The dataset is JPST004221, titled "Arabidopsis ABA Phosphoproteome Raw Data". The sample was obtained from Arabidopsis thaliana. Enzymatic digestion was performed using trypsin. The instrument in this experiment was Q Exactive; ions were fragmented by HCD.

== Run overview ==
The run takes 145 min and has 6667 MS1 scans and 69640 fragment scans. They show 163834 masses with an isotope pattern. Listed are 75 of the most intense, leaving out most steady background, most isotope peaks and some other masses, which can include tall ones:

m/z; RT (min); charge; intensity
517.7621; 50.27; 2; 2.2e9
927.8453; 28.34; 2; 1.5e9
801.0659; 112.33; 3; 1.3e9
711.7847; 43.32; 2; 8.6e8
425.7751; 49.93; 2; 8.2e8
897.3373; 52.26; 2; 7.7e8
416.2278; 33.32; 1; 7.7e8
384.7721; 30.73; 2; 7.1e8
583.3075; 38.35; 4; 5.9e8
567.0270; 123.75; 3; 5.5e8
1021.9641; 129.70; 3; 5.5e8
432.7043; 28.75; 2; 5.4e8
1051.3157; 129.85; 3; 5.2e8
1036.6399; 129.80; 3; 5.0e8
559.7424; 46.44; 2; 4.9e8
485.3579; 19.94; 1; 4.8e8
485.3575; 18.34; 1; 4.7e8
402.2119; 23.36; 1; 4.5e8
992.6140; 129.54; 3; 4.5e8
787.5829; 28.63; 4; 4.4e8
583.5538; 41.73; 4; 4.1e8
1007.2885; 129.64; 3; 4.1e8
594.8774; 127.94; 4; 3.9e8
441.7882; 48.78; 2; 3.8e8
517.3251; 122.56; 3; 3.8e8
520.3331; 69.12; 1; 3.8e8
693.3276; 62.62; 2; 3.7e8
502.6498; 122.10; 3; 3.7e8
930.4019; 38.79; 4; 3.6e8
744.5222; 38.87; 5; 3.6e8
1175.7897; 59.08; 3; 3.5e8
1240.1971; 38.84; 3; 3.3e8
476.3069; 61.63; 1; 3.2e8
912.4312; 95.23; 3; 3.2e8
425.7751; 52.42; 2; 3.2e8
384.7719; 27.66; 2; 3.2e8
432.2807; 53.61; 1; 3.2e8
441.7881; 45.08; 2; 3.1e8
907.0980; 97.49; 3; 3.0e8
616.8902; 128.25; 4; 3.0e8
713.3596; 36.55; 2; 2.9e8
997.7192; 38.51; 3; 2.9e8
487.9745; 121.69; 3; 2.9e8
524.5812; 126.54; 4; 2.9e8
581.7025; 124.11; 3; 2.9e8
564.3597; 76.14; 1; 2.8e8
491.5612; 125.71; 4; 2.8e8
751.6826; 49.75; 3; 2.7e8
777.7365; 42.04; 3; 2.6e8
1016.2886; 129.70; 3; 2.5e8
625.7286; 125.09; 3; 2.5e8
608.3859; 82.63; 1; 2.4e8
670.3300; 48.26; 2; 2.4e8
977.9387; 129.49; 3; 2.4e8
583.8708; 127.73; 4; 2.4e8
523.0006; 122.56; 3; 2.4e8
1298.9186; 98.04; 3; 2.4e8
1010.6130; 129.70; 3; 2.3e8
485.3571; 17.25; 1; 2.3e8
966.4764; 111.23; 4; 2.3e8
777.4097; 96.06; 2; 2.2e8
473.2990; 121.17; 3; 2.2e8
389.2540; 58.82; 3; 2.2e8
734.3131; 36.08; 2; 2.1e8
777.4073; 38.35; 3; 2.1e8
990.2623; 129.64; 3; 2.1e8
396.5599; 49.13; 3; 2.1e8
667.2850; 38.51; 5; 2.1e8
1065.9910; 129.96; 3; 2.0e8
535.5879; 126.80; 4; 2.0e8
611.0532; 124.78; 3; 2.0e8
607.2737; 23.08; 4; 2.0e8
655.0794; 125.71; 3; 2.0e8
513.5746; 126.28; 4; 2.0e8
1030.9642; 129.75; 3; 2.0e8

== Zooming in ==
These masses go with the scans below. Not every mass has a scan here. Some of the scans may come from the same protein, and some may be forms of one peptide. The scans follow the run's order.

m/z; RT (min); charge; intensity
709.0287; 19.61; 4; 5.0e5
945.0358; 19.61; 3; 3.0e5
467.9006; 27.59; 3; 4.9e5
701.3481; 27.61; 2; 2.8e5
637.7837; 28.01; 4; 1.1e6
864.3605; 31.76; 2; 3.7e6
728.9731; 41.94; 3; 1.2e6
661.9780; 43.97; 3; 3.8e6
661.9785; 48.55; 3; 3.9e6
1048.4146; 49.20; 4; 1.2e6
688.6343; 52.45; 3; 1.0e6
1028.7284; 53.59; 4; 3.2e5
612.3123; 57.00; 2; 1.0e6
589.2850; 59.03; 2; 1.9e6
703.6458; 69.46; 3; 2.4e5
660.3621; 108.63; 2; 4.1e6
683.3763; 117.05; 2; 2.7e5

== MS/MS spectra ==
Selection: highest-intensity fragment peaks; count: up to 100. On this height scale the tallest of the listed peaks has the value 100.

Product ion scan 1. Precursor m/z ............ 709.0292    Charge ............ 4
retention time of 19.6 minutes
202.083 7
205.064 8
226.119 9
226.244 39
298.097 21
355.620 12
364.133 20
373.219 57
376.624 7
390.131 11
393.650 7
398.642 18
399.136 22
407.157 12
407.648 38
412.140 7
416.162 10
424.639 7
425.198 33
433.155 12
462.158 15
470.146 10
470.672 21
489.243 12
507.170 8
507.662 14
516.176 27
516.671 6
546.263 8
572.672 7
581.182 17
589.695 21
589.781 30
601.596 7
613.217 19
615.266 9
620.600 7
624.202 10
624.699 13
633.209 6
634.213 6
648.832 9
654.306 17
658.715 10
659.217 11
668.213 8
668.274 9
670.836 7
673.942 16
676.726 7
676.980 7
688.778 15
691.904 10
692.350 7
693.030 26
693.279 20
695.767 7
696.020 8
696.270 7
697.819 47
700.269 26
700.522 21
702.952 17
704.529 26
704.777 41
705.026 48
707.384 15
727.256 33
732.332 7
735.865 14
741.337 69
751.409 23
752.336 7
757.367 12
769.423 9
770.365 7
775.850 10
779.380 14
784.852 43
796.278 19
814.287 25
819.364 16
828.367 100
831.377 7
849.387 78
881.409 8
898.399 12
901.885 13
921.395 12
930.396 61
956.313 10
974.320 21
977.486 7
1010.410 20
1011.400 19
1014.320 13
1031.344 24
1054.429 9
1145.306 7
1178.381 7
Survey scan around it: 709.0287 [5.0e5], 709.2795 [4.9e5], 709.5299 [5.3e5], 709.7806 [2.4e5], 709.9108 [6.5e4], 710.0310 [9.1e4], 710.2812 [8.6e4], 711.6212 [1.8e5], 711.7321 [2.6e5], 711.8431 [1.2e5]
Explained peaks: 373.219 = y3 | 752.336 = y6 | 849.387 = y7 | 425.198 = y7++ | 977.486 = y8 | 489.243 = y8++ | 546.263 = y9++ | 589.781 = y10++ | 654.306 = y11++ | 697.819 = y12++ | 741.337 = y13++ | 784.852 = y14++ | 828.367 = y15++ | 901.885 = y16++ | 601.596 = y16+++ | 930.396 = y17++ | 620.600 = y17+++ | 1010.410 = y18++ | 673.942 = y18+++ | 702.952 = y19+++ | 298.097 = b2 | 412.140 = b3 | 613.217 = b5 | 727.256 = b6 | 364.133 = b6++ | 814.287 = b7 | 407.648 = b7++ | 974.320 = b8 | 1031.344 = b9 | 516.176 = b9++ | 1178.381 = b10 | 589.695 = b10++ | 633.209 = b11++ | 676.726 = b12++ | 751.409 = y7-H3PO4 | 831.377 = y7-H2O | 648.832 = y12-H3PO4++ | 692.350 = y13-H3PO4++ | 732.332 = y13-H2O++ | 735.865 = y14-H3PO4++ | 775.850 = y14-H2O++ | 779.380 = y15-H3PO4++ | 819.364 = y15-H2O++ | 881.409 = y17-H3PO4++ | 898.399 = y17-CH4SO++ | 921.395 = y17-H2O++ | 355.620 = b6-NH3++ | 796.278 = b7-H2O | 398.642 = b7-H2O++ | 399.136 = b7-NH3++ | 956.313 = b8-H2O | 1014.320 = b9-NH3 | 507.170 = b9-H2O++ | 507.662 = b9-NH3++ | 581.182 = b10-NH3++ | 624.202 = b11-H2O++ | 624.699 = b11-NH3++ | 668.213 = b12-NH3++ | 693.030 = precursor-CH4SO++++ | 704.529 = precursor-H2O++++ | 704.777 = precursor-NH3++++ | 202.083 = int. NS | 205.064 = int. GM[Oxidation] | 693.279 = precursor-CH4SO++++ iso1 | 705.026 = precursor-NH3++++ iso1
Best hit: C[Carbamidomethyl]HNSNNSC[Carbamidomethyl]GM[Oxidation]SSSSESNKPPTT[Phospho]PTR (85%) or C[Carbamidomethyl]HNSNNSC[Carbamidomethyl]GM[Oxidation]SSSSESNKPPT[Phospho]TPTR (15%)
From: VQ motif-containing protein 4 (VQ4, Q5M750)

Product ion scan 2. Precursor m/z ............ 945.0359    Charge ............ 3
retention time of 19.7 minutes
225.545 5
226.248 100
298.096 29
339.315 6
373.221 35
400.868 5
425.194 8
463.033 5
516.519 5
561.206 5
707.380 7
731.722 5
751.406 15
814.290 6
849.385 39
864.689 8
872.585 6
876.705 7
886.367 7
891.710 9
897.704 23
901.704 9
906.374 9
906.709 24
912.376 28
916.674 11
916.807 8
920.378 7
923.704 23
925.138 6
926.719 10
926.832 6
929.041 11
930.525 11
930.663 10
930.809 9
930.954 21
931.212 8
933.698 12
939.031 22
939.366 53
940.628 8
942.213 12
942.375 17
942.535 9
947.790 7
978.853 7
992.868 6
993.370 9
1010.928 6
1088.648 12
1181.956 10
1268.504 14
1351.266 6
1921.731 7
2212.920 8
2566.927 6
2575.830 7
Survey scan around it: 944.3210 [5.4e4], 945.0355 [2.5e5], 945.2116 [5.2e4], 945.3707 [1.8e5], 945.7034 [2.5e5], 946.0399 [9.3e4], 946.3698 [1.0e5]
The same neutral mass as scan 1, in a different charge state and at about the same time. Recurring here: that scan's b2, b7, y3, y7 and y7++.
Explained peaks: 373.221 = y3 | 849.385 = y7 | 425.194 = y7++ | 1268.504 = y23++ | 298.096 = b2 | 814.290 = b7 | 992.868 = b18++ | 751.406 = y7-H3PO4 | 1181.956 = b22-H3PO4++ | 912.376 = precursor-H3PO4+++ | 923.704 = precursor-CH4SO+++ | 939.031 = precursor-H2O+++ | 939.366 = precursor-NH3+++ | 993.370 = b18++ iso1
Best hit: C[Carbamidomethyl]HNSNNSC[Carbamidomethyl]GM[Oxidation]SSSSESNKPPTT[Phospho]PTR (50%) or C[Carbamidomethyl]HNSNNSC[Carbamidomethyl]GM[Oxidation]SSSSESNKPPT[Phospho]TPTR (10%)
From: VQ motif-containing protein 4 (VQ4, Q5M750), if the peptide is right

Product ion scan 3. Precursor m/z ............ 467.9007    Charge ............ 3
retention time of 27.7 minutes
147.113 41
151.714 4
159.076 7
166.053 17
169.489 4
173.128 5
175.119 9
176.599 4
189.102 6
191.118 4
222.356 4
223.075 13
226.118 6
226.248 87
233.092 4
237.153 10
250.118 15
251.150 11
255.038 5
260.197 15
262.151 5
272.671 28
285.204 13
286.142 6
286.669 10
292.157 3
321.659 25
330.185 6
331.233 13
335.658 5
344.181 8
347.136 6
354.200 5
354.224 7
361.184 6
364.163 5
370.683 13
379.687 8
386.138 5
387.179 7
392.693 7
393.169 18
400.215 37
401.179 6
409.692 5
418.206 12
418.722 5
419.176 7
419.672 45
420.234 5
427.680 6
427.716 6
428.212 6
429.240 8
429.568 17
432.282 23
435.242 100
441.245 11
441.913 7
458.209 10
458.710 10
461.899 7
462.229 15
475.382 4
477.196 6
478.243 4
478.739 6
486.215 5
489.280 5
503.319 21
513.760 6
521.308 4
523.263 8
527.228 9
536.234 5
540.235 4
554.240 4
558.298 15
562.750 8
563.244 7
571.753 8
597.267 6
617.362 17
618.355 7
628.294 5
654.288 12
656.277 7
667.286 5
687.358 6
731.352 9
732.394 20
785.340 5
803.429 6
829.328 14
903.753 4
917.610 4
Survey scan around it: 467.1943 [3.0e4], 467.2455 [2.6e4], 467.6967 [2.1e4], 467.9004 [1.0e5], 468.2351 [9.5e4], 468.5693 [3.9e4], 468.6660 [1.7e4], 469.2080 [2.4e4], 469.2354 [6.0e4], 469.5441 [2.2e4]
Explained peaks: 147.113 = y1 | 260.197 = y2 | 331.233 = y3 | 432.282 = y4 | 503.319 = y5 | 617.362 = y6 | 732.394 = y7 | 803.429 = y8 | 285.204 = b2 | 335.658 = b5++ | 785.340 = b6 | 393.169 = b6++ | 536.234 = b9++ | 571.753 = b10++ | 628.294 = b11++ | 354.224 = b3-H3PO4 | 251.150 = b4-H3PO4++ | 286.669 = b5-H3PO4++ | 687.358 = b6-H3PO4 | 344.181 = b6-H3PO4++ | 477.196 = b8-NH3++ | 527.228 = b9-H2O++ | 562.750 = b10-H2O++ | 563.244 = b10-NH3++ | 435.242 = precursor-H3PO4+++ | 461.899 = precursor-H2O+++ | 462.229 = precursor-NH3+++
Best hit: RKS[Phospho]FADNATALK (99%)
From: Membrane-associated protein VIPP1, chloroplastic (VIPP1, O80796)

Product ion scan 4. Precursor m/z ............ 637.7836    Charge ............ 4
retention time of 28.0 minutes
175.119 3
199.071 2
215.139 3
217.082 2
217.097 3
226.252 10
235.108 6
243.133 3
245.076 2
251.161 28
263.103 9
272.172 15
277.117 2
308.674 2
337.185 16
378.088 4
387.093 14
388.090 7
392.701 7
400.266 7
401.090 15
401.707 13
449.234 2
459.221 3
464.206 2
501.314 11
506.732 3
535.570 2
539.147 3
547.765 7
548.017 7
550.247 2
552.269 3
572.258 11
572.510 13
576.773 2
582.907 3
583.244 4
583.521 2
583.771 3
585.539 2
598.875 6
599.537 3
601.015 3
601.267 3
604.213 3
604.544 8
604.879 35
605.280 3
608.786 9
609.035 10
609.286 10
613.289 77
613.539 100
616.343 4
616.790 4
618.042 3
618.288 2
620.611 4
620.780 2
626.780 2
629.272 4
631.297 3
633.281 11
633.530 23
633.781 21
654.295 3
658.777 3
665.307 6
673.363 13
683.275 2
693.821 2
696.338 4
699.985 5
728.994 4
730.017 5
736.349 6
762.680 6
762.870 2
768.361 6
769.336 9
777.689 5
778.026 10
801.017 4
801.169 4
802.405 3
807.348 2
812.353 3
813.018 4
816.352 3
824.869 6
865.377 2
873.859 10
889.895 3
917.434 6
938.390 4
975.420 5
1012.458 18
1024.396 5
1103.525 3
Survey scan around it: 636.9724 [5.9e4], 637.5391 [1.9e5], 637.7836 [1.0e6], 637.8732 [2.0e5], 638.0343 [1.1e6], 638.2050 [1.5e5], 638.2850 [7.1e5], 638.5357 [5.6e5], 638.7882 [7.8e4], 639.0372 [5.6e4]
Explained peaks: 175.119 = y1 | 272.172 = y2 | 400.266 = y3 | 501.314 = y4 | 251.161 = y4++ | 616.343 = y5 | 308.674 = y5++ | 673.363 = y6 | 337.185 = y6++ | 802.405 = y7 | 401.707 = y7++ | 917.434 = y8 | 459.221 = y8++ | 1103.525 = y10 | 552.269 = y10++ | 616.790 = y11++ | 654.295 = y16+++ | 699.985 = y17+++ | 728.994 = y18+++ | 762.680 = y19+++ | 572.258 = y19++++ | 801.017 = y20+++ | 601.015 = y20++++ | 263.103 = b2 | 658.777 = b10++ | 816.352 = b13++ | 873.859 = b14++ | 582.907 = b14+++ | 938.390 = b15++ | 1024.396 = b17++ | 683.275 = b17+++ | 392.701 = y7-H2O++ | 464.206 = b8-H3PO4++ | 807.348 = b13-H2O++ | 824.869 = b14-H3PO4++ | 975.420 = b17-H3PO4++ | 235.108 = a2 | 613.289 = precursor-H3PO4++++ | 633.281 = precursor-H2O++++ | 633.530 = precursor-NH3++++ | 199.071 = int. DT-H2O | 217.082 = int. DT | 245.076 = int. DE | 572.510 = y19++++ iso1 | 583.244 = b14+++ iso1 | 601.267 = y20++++ iso1 | 613.539 = precursor-H3PO4++++ iso1 | 633.781 = precursor-NH3++++ iso1
Best hit: FDTSHRNS[Phospho]YKESVDEGDTKPR (50%) or FDTS[Phospho]HRNSYKESVDEGDTKPR (30%) or FDT[Phospho]SHRNSYKESVDEGDTKPR (15%)
From: ARM repeat superfamily protein (Q9LHK2)

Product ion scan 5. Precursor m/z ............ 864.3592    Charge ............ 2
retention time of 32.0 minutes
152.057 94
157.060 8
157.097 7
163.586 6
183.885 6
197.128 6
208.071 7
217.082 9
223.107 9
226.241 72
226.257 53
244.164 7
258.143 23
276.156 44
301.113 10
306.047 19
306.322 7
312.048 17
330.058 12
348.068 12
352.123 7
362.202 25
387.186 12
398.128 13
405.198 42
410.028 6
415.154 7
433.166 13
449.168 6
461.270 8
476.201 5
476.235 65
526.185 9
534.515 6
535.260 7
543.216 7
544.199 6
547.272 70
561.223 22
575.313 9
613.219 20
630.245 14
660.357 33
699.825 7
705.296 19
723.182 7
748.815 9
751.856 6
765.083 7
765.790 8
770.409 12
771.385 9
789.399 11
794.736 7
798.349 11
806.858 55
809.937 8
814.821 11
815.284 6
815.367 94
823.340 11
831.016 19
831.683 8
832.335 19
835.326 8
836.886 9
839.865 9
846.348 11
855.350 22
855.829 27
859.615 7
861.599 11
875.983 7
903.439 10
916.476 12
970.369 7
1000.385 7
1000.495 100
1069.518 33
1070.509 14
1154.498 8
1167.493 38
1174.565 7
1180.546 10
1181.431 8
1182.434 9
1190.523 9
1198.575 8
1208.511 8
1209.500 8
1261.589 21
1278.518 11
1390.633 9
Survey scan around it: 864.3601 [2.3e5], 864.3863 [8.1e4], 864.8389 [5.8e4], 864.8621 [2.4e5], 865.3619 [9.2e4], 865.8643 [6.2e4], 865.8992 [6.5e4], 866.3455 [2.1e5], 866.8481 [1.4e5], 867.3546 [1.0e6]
Explained peaks: 276.156 = y2 | 405.198 = y3 | 476.235 = y4 | 547.272 = y5 | 660.357 = y6 | 789.399 = y7 | 903.439 = y8 | 1000.495 = y9 | 1167.493 = y10 | 705.296 = y12++ | 748.815 = y13++ | 433.166 = b5 | 561.223 = b6 | 258.143 = y2-H2O | 387.186 = y3-H2O | 771.385 = y7-H2O | 1069.518 = y10-H3PO4 | 535.260 = y10-H3PO4++ | 1278.518 = y11-NH3 | 699.825 = y13-H3PO4++ | 301.113 = b4-H2O | 415.154 = b5-H2O | 543.216 = b6-H2O | 544.199 = b6-NH3 | 630.245 = b7-H3PO4 | 1154.498 = b12-H3PO4 | 815.367 = precursor-H3PO4++ | 855.350 = precursor-H2O++
Best hit: SGSSNQS[Phospho]PNELAAEEK (99%)
From: VQ motif-containing protein 4 (VQ4, Q5M750)

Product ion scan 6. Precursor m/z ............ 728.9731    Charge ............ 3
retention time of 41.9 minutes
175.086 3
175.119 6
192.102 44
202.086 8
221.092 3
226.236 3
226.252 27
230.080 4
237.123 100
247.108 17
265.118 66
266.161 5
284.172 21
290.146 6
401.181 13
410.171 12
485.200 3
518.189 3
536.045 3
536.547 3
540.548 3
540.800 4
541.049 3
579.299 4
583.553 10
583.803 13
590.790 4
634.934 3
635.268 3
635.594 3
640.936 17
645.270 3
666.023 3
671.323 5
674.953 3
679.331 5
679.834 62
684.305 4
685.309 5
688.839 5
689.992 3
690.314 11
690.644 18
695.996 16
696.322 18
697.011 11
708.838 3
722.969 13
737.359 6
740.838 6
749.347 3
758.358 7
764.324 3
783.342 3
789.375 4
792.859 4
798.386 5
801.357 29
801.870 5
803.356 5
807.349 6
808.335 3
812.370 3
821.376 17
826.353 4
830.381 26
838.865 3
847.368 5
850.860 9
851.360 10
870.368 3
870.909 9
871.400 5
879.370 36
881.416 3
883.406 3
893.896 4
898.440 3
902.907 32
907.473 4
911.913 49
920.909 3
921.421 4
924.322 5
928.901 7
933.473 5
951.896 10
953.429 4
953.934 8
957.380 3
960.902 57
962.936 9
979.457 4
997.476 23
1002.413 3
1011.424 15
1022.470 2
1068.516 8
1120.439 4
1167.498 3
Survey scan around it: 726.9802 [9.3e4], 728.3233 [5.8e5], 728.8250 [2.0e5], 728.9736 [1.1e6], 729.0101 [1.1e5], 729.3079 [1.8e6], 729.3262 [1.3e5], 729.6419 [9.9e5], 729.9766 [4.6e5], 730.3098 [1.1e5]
Explained peaks: 284.172 = y2 | 801.357 = y7 | 401.181 = y7++ | 997.476 = y9 | 1068.516 = y10 | 807.349 = y15++ | 850.860 = y16++ | 879.370 = y17++ | 960.902 = y18++ | 640.936 = y18+++ | 1011.424 = y19++ | 265.118 = b2 | 485.200 = b4 | 266.161 = y2-H2O | 737.359 = y7-CH4SO | 783.342 = y7-H2O | 883.406 = y8-NH3 | 671.323 = y13-H2O++ | 758.358 = y15-H3PO4++ | 801.870 = y16-H3PO4++ | 830.381 = y17-H3PO4++ | 847.368 = y17-CH4SO++ | 870.368 = y17-H2O++ | 911.913 = y18-H3PO4++ | 928.901 = y18-CH4SO++ | 951.896 = y18-H2O++ | 1002.413 = y19-H2O++ | 247.108 = b2-H2O | 410.171 = b3-H2O | 237.123 = a2 | 696.322 = precursor-H3PO4+++ | 722.969 = precursor-H2O+++ | 221.092 = int. YG | 518.189 = int. PSAM[Oxidation]D | 851.360 = y16++ iso1
Best hit: YTYGSS[Phospho]SGPHAPVPSAM[Oxidation]DHK (50%) or YTYGSSS[Phospho]GPHAPVPSAM[Oxidation]DHK (40%)
From: Protein SRC2 homolog (SRC2, O04023)

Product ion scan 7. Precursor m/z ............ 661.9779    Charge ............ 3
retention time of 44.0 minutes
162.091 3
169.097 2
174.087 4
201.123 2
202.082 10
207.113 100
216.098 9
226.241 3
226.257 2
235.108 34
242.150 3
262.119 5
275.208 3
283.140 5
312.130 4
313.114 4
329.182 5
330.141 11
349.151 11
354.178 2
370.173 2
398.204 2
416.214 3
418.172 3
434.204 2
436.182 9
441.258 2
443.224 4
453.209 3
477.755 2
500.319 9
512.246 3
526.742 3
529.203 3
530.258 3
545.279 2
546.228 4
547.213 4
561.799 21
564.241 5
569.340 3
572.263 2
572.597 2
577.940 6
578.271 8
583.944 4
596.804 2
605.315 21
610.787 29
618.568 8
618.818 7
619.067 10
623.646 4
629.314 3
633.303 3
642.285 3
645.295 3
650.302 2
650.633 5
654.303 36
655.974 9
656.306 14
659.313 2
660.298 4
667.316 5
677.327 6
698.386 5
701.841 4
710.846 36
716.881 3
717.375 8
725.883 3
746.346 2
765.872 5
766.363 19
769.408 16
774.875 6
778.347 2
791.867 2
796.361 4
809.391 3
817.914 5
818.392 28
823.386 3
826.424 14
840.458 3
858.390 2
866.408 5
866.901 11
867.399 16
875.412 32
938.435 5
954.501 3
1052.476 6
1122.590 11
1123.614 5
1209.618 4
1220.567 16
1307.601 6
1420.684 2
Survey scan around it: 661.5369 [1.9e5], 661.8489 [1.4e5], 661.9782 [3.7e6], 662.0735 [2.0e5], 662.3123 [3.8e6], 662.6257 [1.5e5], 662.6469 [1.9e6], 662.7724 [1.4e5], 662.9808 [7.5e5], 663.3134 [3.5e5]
Explained peaks: 275.208 = y2 | 500.319 = y4 | 667.316 = y5 | 796.361 = y6 | 867.399 = y7 | 434.204 = y7++ | 938.435 = y8 | 1052.476 = y9 | 526.742 = y9++ | 1220.567 = y11 | 610.787 = y11++ | 1307.601 = y12 | 654.303 = y12++ | 1420.684 = y13 | 710.846 = y13++ | 774.875 = y14++ | 818.392 = y15++ | 875.412 = y16++ | 583.944 = y16+++ | 235.108 = b2 | 349.151 = b3 | 436.182 = b4 | 564.241 = b5 | 677.327 = b6 | 242.150 = y4-NH3++ | 569.340 = y5-H3PO4 | 698.386 = y6-H3PO4 | 778.347 = y6-H2O | 840.458 = y8-H3PO4 | 954.501 = y9-H3PO4 | 477.755 = y9-H3PO4++ | 1122.590 = y11-H3PO4 | 561.799 = y11-H3PO4++ | 1209.618 = y12-H3PO4 | 605.315 = y12-H3PO4++ | 645.295 = y12-H2O++ | 701.841 = y13-H2O++ | 725.883 = y14-H3PO4++ | 765.872 = y14-H2O++ | 766.363 = y14-NH3++ | 809.391 = y15-H2O++ | 826.424 = y16-H3PO4++ | 866.408 = y16-H2O++ | 866.901 = y16-NH3++ | 418.172 = b4-H2O | 546.228 = b5-H2O | 547.213 = b5-NH3 | 659.313 = b6-H2O | 660.298 = b6-NH3 | 746.346 = b7-H2O | 207.113 = a2 | 629.314 = precursor-H3PO4+++ | 655.974 = precursor-H2O+++ | 656.306 = precursor-NH3+++ | 169.097 = int. PA | 174.087 = int. NS-CO | 201.123 = int. LS | 202.082 = int. NS | 216.098 = int. SQ | 262.119 = int. FN | 283.140 = int. PAN | 312.130 = int. NSQ-H2O | 329.182 = int. SQL | 330.141 = int. NSQ | 354.178 = int. PANA | 370.173 = int. SPAN | 416.214 = int. SQLS | 443.224 = int. NSQL
Best hit: SFNSQLSPANAAES[Phospho]PQKK (99%)
From: ARM repeat superfamily protein (Q9LHK2)

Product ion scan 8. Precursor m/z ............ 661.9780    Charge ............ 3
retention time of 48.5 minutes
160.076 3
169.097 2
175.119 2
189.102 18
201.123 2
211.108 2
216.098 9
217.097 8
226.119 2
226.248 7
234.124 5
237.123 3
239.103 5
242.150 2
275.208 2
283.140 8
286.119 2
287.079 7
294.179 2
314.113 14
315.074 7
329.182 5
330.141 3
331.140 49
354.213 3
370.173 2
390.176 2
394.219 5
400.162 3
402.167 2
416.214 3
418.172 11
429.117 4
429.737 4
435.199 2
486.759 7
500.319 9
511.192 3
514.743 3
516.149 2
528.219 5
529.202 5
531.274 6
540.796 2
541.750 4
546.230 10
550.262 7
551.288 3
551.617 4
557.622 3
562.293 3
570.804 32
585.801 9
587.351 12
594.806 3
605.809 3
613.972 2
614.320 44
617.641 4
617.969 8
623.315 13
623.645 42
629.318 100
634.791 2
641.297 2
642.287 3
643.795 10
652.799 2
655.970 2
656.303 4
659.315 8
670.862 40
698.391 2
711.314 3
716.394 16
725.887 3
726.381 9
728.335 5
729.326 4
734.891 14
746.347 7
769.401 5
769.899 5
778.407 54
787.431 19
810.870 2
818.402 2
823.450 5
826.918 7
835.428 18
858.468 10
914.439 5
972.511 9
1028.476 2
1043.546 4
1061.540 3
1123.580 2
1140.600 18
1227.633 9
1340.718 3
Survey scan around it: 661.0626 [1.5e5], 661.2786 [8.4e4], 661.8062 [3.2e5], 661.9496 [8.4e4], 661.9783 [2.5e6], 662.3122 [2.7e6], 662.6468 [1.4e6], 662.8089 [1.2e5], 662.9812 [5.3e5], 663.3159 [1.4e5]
Explained peaks: 275.208 = y2 | 500.319 = y4 | 587.351 = y5 | 294.179 = y5++ | 716.394 = y6 | 787.431 = y7 | 394.219 = y7++ | 858.468 = y8 | 429.737 = y8++ | 972.511 = y9 | 486.759 = y9++ | 1043.546 = y10 | 1140.600 = y11 | 570.804 = y11++ | 1227.633 = y12 | 614.320 = y12++ | 1340.718 = y13 | 670.862 = y13++ | 734.891 = y14++ | 778.407 = y15++ | 835.428 = y16++ | 315.074 = b2 | 429.117 = b3 | 516.149 = b4 | 242.150 = y4-NH3++ | 1123.580 = y11-NH3 | 562.293 = y11-NH3++ | 605.809 = y12-NH3++ | 725.887 = y14-H2O++ | 726.381 = y14-NH3++ | 769.401 = y15-H2O++ | 769.899 = y15-NH3++ | 826.918 = y16-NH3++ | 217.097 = b2-H3PO4 | 331.140 = b3-H3PO4 | 418.172 = b4-H3PO4 | 546.230 = b5-H3PO4 | 659.315 = b6-H3PO4 | 746.347 = b7-H3PO4 | 914.439 = b9-H3PO4 | 1028.476 = b10-H3PO4 | 287.079 = a2 | 629.318 = precursor-H3PO4+++ | 655.970 = precursor-H2O+++ | 656.303 = precursor-NH3+++ | 169.097 = int. PA | 201.123 = int. LS | 216.098 = int. SQ | 226.119 = int. PQ | 283.140 = int. PAN | 329.182 = int. SQL | 330.141 = int. NSQ | 354.213 = int. PQK | 370.173 = int. SPAN | 416.214 = int. SQLS
Best hit: S[Phospho]FNSQLSPANAAESPQKK (99%)
From: ARM repeat superfamily protein (Q9LHK2)

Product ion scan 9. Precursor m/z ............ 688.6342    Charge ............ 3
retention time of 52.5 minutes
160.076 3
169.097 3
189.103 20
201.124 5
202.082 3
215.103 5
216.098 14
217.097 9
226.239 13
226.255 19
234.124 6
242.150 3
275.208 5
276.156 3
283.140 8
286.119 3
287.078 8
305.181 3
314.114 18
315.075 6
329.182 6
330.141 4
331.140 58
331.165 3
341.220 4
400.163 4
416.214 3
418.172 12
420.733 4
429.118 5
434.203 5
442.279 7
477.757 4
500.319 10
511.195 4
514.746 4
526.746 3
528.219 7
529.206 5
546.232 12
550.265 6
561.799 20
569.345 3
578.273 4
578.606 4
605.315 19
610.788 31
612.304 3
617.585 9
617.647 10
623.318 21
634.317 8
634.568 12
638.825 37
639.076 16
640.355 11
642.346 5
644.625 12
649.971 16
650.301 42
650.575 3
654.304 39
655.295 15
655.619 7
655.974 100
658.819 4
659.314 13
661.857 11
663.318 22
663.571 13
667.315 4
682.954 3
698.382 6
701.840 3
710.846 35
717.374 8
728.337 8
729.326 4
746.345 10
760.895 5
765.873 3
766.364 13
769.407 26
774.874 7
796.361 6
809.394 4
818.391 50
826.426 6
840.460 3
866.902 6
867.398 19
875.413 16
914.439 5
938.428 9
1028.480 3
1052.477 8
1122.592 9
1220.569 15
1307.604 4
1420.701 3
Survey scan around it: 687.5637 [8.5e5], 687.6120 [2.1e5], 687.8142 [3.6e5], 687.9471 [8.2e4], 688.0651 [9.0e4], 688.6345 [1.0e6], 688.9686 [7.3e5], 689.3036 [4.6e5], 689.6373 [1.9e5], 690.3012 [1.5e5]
Relative to scan 8, the neutral mass is about 79.97 Da heavier. The peaks in common include scan 8's b2, b3, y2 and y4. Shifted by that mass, divided by the ion's charge: scan 8's y5 to 667.315, y6 to 796.361, y7 to 867.398, y7++ to 434.203, y8 to 938.428.
Explained peaks: 275.208 = y2 | 500.319 = y4 | 667.315 = y5 | 796.361 = y6 | 867.398 = y7 | 434.203 = y7++ | 938.428 = y8 | 1052.477 = y9 | 526.746 = y9++ | 1220.569 = y11 | 610.788 = y11++ | 1307.604 = y12 | 654.304 = y12++ | 710.846 = y13++ | 774.874 = y14++ | 818.391 = y15++ | 875.413 = y16++ | 315.075 = b2 | 429.118 = b3 | 242.150 = y4-NH3++ | 569.345 = y5-H3PO4 | 698.382 = y6-H3PO4 | 840.460 = y8-H3PO4 | 420.733 = y8-H3PO4++ | 477.757 = y9-H3PO4++ | 1122.592 = y11-H3PO4 | 561.799 = y11-H3PO4++ | 605.315 = y12-H3PO4++ | 661.857 = y13-H3PO4++ | 701.840 = y13-H2O++ | 765.873 = y14-H2O++ | 766.364 = y14-NH3++ | 809.394 = y15-H2O++ | 826.426 = y16-H3PO4++ | 866.902 = y16-NH3++ | 217.097 = b2-H3PO4 | 331.140 = b3-H3PO4 | 418.172 = b4-H3PO4 | 546.232 = b5-H3PO4 | 659.314 = b6-H3PO4 | 746.345 = b7-H3PO4 | 914.439 = b9-H3PO4 | 1028.480 = b10-H3PO4 | 287.078 = a2 | 655.974 = precursor-H3PO4+++ | 682.954 = precursor-NH3+++ | 169.097 = int. PA | 201.124 = int. LS | 202.082 = int. NS | 216.098 = int. SQ | 283.140 = int. PAN | 329.182 = int. SQL | 330.141 = int. NSQ | 416.214 = int. SQLS
Best hit: S[Phospho]FNSQLSPANAAES[Phospho]PQKK (99%)
From: ARM repeat superfamily protein (Q9LHK2)

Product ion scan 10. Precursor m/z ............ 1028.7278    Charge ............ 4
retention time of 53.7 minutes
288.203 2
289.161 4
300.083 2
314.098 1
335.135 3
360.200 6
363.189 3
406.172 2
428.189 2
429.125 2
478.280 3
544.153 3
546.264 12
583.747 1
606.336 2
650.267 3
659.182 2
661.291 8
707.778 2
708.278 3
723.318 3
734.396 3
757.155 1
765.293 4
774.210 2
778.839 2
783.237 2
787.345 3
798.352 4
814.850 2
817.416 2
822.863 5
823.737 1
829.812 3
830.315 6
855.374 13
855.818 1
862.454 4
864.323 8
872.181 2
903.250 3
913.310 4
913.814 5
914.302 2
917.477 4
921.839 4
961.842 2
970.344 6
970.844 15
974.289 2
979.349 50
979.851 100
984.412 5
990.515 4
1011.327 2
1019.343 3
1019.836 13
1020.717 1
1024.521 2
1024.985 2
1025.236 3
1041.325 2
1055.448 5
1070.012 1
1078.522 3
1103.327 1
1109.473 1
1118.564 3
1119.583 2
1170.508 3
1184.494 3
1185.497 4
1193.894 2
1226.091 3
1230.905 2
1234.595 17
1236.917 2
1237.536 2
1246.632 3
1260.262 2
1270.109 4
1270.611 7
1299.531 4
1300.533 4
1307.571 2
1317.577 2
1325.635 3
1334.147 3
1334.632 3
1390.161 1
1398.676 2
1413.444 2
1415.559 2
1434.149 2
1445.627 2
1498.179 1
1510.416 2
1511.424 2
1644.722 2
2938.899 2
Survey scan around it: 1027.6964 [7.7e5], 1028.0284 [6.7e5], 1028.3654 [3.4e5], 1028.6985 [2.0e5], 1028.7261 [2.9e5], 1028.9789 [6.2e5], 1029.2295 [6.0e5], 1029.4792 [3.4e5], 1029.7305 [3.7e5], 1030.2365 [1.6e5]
Explained peaks: 288.203 = y2 | 478.280 = y3 | 606.336 = y4 | 734.396 = y5 | 862.454 = y6 | 990.515 = y7 | 1118.564 = y8 | 1246.632 = y9 | 1270.611 = y20++ | 1334.632 = y21++ | 1398.676 = y22++ | 335.135 = b3 | 406.172 = b4 | 1070.012 = y16-H2O++ | 1226.091 = y19-H2O++ | 1325.635 = y21-H2O++ | 1390.161 = y22-NH3++
Best hit: GNYAQNHQQQFQQAPSQPHQYEQQQQQQQQW[Trp->Kynurenin]LR (40%)
From: RNA helicase (AT9943_LOCUS14471, A0A7G2EV33), if the peptide is right

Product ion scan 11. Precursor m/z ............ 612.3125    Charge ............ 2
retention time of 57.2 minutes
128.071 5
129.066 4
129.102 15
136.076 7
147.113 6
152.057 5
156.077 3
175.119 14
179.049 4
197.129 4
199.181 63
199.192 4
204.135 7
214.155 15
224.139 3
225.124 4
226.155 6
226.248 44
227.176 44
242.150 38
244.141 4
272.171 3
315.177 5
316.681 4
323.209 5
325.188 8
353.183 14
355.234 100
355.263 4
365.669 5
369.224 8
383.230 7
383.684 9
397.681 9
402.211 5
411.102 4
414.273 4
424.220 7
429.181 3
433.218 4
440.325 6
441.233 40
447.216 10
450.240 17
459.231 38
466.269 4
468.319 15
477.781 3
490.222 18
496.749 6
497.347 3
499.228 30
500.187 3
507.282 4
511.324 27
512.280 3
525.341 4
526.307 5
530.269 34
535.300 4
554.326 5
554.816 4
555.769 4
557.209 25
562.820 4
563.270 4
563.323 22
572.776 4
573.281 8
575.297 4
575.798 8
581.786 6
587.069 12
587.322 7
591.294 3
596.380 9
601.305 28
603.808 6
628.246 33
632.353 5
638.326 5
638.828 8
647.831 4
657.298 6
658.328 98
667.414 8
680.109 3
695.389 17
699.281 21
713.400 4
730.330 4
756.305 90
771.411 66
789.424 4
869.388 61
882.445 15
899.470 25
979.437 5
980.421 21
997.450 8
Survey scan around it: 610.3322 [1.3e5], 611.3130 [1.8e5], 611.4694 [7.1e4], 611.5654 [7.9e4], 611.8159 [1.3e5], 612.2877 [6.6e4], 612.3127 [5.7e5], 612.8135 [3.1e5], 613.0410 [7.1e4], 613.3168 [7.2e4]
Explained peaks: 175.119 = y1 | 500.187 = y4 | 557.209 = y5 | 628.246 = y6 | 699.281 = y7 | 756.305 = y8 | 869.388 = y9 | 997.450 = y10 | 499.228 = y10++ | 555.769 = y11++ | 227.176 = b2 | 355.234 = b3 | 468.319 = b4 | 525.341 = b5 | 596.380 = b6 | 667.414 = b7 | 244.141 = y2-H3PO4 | 315.177 = y3-H3PO4 | 402.211 = y4-H3PO4 | 459.231 = y5-H3PO4 | 530.269 = y6-H3PO4 | 601.305 = y7-H3PO4 | 658.328 = y8-H3PO4 | 771.411 = y9-H3PO4 | 899.470 = y10-H3PO4 | 979.437 = y10-H2O | 980.421 = y10-NH3 | 450.240 = y10-H3PO4++ | 490.222 = y10-H2O++ | 199.181 = a2 | 440.325 = a4 | 497.347 = a5 | 563.323 = precursor-H3PO4++ | 129.066 = int. GA | 214.155 = int. LQ-CO | 242.150 = int. LQ
Best hit: LLQLGAAGSAS[Phospho]R (95%)
From: ARM repeat superfamily protein (Q9LHK2)

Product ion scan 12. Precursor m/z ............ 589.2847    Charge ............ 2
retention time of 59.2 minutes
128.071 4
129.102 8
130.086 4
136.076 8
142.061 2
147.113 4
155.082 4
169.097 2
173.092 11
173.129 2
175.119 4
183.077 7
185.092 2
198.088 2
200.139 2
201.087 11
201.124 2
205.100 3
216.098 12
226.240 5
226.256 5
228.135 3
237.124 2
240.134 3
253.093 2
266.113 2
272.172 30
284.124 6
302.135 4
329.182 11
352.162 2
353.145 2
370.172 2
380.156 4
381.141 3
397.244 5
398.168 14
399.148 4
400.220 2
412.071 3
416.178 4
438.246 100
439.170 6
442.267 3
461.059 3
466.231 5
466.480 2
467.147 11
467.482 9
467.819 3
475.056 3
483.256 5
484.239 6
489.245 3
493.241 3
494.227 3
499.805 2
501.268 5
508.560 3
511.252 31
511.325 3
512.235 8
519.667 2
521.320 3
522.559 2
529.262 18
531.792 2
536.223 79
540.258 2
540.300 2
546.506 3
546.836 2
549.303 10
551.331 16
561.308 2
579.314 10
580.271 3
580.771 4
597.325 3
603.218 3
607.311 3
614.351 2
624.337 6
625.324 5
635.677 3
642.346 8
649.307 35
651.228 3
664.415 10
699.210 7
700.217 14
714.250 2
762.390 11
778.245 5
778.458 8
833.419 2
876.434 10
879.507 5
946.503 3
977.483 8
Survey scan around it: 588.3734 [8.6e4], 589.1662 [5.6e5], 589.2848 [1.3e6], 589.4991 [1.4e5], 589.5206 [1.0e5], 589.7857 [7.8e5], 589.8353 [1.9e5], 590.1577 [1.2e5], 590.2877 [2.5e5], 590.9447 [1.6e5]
Explained peaks: 175.119 = y1 | 272.172 = y2 | 439.170 = y3 | 536.223 = y4 | 649.307 = y5 | 762.390 = y6 | 876.434 = y7 | 977.483 = y8 | 489.245 = y8++ | 201.087 = b2 | 302.135 = b3 | 416.178 = b4 | 529.262 = b5 | 642.346 = b6 | 438.246 = y4-H3PO4 | 551.331 = y5-H3PO4 | 664.415 = y6-H3PO4 | 778.458 = y7-H3PO4 | 879.507 = y8-H3PO4 | 183.077 = b2-H2O | 284.124 = b3-H2O | 398.168 = b4-H2O | 399.148 = b4-NH3 | 511.252 = b5-H2O | 512.235 = b5-NH3 | 624.337 = b6-H2O | 625.324 = b6-NH3 | 173.092 = a2 | 501.268 = a5 | 614.351 = a6 | 540.300 = precursor-H3PO4++ | 580.771 = precursor-NH3++ | 198.088 = int. TN-H2O | 200.139 = int. NL-CO | 216.098 = int. TN | 228.135 = int. NL | 329.182 = int. TNL | 400.220 = int. ATNL | 442.267 = int. TNLI
Best hit: EATNLIPS[Phospho]PR (99%)
From: VQ motif-containing protein 4 (VQ4, Q5M750)

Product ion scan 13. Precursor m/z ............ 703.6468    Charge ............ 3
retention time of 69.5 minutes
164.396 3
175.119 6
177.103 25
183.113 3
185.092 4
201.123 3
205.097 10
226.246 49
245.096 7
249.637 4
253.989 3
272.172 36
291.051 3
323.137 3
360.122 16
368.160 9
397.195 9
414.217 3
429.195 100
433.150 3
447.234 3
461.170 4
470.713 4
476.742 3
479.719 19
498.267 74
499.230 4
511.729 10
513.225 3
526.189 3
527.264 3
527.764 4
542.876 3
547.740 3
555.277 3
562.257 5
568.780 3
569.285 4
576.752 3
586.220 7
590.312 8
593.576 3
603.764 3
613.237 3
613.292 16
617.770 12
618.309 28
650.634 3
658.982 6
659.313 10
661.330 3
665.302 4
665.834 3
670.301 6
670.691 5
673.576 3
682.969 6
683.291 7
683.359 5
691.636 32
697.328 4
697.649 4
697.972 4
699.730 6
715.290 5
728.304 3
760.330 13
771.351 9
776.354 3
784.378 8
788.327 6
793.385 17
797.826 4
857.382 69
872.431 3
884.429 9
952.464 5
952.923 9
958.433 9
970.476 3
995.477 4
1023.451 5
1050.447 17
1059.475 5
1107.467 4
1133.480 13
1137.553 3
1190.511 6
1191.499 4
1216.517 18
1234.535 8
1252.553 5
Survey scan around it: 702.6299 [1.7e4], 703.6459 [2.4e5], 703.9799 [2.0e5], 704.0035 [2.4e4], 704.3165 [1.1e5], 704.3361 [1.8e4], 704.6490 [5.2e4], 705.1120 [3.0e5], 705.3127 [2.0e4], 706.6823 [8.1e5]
Explained peaks: 175.119 = y1 | 272.172 = y2 | 498.267 = y4 | 249.637 = y4++ | 613.292 = y5 | 760.330 = y6 | 857.382 = y7 | 429.195 = y7++ | 958.433 = y8 | 479.719 = y8++ | 1059.475 = y9 | 952.923 = y16++ | 205.097 = b2 | 368.160 = b3 | 618.309 = b5 | 1050.447 = b9 | 793.385 = y7-CH4SO | 397.195 = y7-CH4SO++ | 470.713 = y8-H2O++ | 995.477 = y9-CH4SO | 697.328 = y13-H3PO4++ | 784.378 = b7-H3PO4 | 952.464 = b9-H3PO4 | 476.742 = b9-H3PO4++ | 1133.480 = b10-H2O | 527.264 = b10-H3PO4++ | 1234.535 = b11-H2O | 617.770 = b11-H2O++ | 177.103 = a2 | 590.312 = a5 | 697.972 = precursor-NH3+++ | 245.096 = int. PM[Oxidation] | 360.122 = int. PM[Oxidation]D | 414.217 = int. YLH | 433.150 = int. PS[Phospho]PA | 461.170 = int. TPM[Oxidation]D | 586.220 = int. PM[Oxidation]DPE | 527.764 = b10-H3PO4++ iso1
Best hit: GFYLHPS[Phospho]PATTPM[Oxidation]DPEPR (99%)
From: VQ motif-containing protein 4 (VQ4, Q5M750)

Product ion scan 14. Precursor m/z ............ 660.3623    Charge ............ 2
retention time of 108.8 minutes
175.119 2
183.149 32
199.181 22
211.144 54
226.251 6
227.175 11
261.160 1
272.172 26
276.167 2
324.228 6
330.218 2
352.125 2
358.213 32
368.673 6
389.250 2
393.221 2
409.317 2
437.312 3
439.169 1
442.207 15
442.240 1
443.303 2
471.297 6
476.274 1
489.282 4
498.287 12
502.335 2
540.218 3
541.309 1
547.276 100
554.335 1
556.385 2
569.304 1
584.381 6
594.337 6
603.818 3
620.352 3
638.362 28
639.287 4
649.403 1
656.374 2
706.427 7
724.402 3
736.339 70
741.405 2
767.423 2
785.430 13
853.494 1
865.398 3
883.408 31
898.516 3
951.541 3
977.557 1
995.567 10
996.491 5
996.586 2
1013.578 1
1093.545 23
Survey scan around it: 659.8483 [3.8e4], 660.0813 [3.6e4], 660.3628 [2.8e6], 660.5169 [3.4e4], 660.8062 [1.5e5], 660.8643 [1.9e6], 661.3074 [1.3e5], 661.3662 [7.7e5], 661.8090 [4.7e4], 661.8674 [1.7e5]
Explained peaks: 175.119 = y1 | 272.172 = y2 | 439.169 = y3 | 540.218 = y4 | 639.287 = y5 | 736.339 = y6 | 368.673 = y6++ | 883.408 = y7 | 442.207 = y7++ | 996.491 = y8 | 1093.545 = y9 | 547.276 = y9++ | 603.818 = y10++ | 227.175 = b2 | 324.228 = b3 | 437.312 = b4 | 584.381 = b5 | 442.240 = y4-H3PO4 | 541.309 = y5-H3PO4 | 638.362 = y6-H3PO4 | 785.430 = y7-H3PO4 | 865.398 = y7-H2O | 393.221 = y7-H3PO4++ | 898.516 = y8-H3PO4 | 995.567 = y9-H3PO4 | 498.287 = y9-H3PO4++ | 199.181 = a2 | 409.317 = a4 | 556.385 = a5 | 183.149 = int. LP-CO | 211.144 = int. LP | 261.160 = int. LF | 358.213 = int. PLF | 471.297 = int. LPLF | 554.335 = int. PLFPV
Best hit: LLPLFPVTS[Phospho]PR (98%)
From: VQ motif-containing protein 4 (VQ4, Q5M750) (or a close relative)

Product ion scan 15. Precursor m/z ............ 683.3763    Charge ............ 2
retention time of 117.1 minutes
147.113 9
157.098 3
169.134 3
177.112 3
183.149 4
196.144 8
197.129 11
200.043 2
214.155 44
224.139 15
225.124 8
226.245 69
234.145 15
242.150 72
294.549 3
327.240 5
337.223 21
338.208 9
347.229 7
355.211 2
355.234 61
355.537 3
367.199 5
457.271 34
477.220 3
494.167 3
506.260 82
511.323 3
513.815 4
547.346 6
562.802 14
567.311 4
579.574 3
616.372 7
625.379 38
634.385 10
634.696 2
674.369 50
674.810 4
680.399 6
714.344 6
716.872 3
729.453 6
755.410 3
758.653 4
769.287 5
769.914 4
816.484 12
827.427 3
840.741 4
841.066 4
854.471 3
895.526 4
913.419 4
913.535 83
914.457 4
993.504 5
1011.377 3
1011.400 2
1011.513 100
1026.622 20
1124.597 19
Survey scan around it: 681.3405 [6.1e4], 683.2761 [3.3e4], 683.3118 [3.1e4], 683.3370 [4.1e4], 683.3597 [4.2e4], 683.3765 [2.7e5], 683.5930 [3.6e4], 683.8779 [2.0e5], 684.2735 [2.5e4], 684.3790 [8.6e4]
Explained peaks: 147.113 = y1 | 234.145 = y2 | 347.229 = y3 | 547.346 = y5 | 714.344 = y6 | 827.427 = y7 | 914.457 = y8 | 1011.513 = y9 | 506.260 = y9++ | 1124.597 = y10 | 562.802 = y10++ | 242.150 = b2 | 355.234 = b3 | 616.372 = y6-H3PO4 | 729.453 = y7-H3PO4 | 816.484 = y8-H3PO4 | 913.535 = y9-H3PO4 | 993.504 = y9-H2O | 457.271 = y9-H3PO4++ | 1026.622 = y10-H3PO4 | 513.815 = y10-H3PO4++ | 224.139 = b2-H2O | 225.124 = b2-NH3 | 337.223 = b3-H2O | 338.208 = b3-NH3 | 214.155 = a2 | 327.240 = a3 | 634.385 = precursor-H3PO4++ | 674.369 = precursor-H2O++
Best hit: QLLPSLS[Phospho]SLLSK (95%)
From: ARM repeat superfamily protein (Q9LHK2)

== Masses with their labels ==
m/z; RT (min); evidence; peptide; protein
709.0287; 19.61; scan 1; C[Carbamidomethyl]HNSNNSC[Carbamidomethyl]GM[Oxidation]SSSSESNKPPTT[Phospho]PTR (site uncertain); VQ4
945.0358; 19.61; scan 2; C[Carbamidomethyl]HNSNNSC[Carbamidomethyl]GM[Oxidation]SSSSESNKPPTT[Phospho]PTR (uncertain); VQ4, if the peptide is right
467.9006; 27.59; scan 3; RKS[Phospho]FADNATALK; VIPP1
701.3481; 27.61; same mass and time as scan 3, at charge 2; RKS[Phospho]FADNATALK; VIPP1
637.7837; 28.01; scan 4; FDTSHRNS[Phospho]YKESVDEGDTKPR (site uncertain); ARM repeat superfamily protein (Q9LHK2)
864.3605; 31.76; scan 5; SGSSNQS[Phospho]PNELAAEEK; VQ4
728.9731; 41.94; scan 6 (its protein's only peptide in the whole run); YTYGSS[Phospho]SGPHAPVPSAM[Oxidation]DHK (site uncertain); SRC2 (rests on one peptide)
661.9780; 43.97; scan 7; SFNSQLSPANAAES[Phospho]PQKK; ARM repeat superfamily protein (Q9LHK2)
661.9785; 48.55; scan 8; S[Phospho]FNSQLSPANAAESPQKK; ARM repeat superfamily protein (Q9LHK2)
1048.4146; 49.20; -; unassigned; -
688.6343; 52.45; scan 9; S[Phospho]FNSQLSPANAAES[Phospho]PQKK; ARM repeat superfamily protein (Q9LHK2)
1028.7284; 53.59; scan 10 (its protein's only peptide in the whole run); GNYAQNHQQQFQQAPSQPHQYEQQQQQQQQW[Trp->Kynurenin]LR (only a guess); RNA helicase (A0A7G2EV33), if the peptide is right (rests on one peptide)
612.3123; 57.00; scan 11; LLQLGAAGSAS[Phospho]R; ARM repeat superfamily protein (Q9LHK2)
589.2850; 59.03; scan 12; EATNLIPS[Phospho]PR; VQ4
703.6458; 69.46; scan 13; GFYLHPS[Phospho]PATTPM[Oxidation]DPEPR; VQ4
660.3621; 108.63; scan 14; LLPLFPVTS[Phospho]PR; VQ4 (or a close relative)
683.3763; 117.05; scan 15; QLLPSLS[Phospho]SLLSK; ARM repeat superfamily protein (Q9LHK2)

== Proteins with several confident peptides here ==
- Scans 1, 5, 12, 13 and 14: 5 peptides of VQ motif-containing protein 4 (VQ4, Q5M750). These scans cover residues 9-43, 188-203 and 209-237 of its 247 residues. 1 of the peptides could also come from a close relative. Scan 2 may belong here too.
- Scans 4, 7, 8, 9, 11 and 15: 4 peptides of ARM repeat superfamily protein (Q9LHK2). These scans cover residues 45-56, 235-264 and 1023-1043 of its 1213 residues.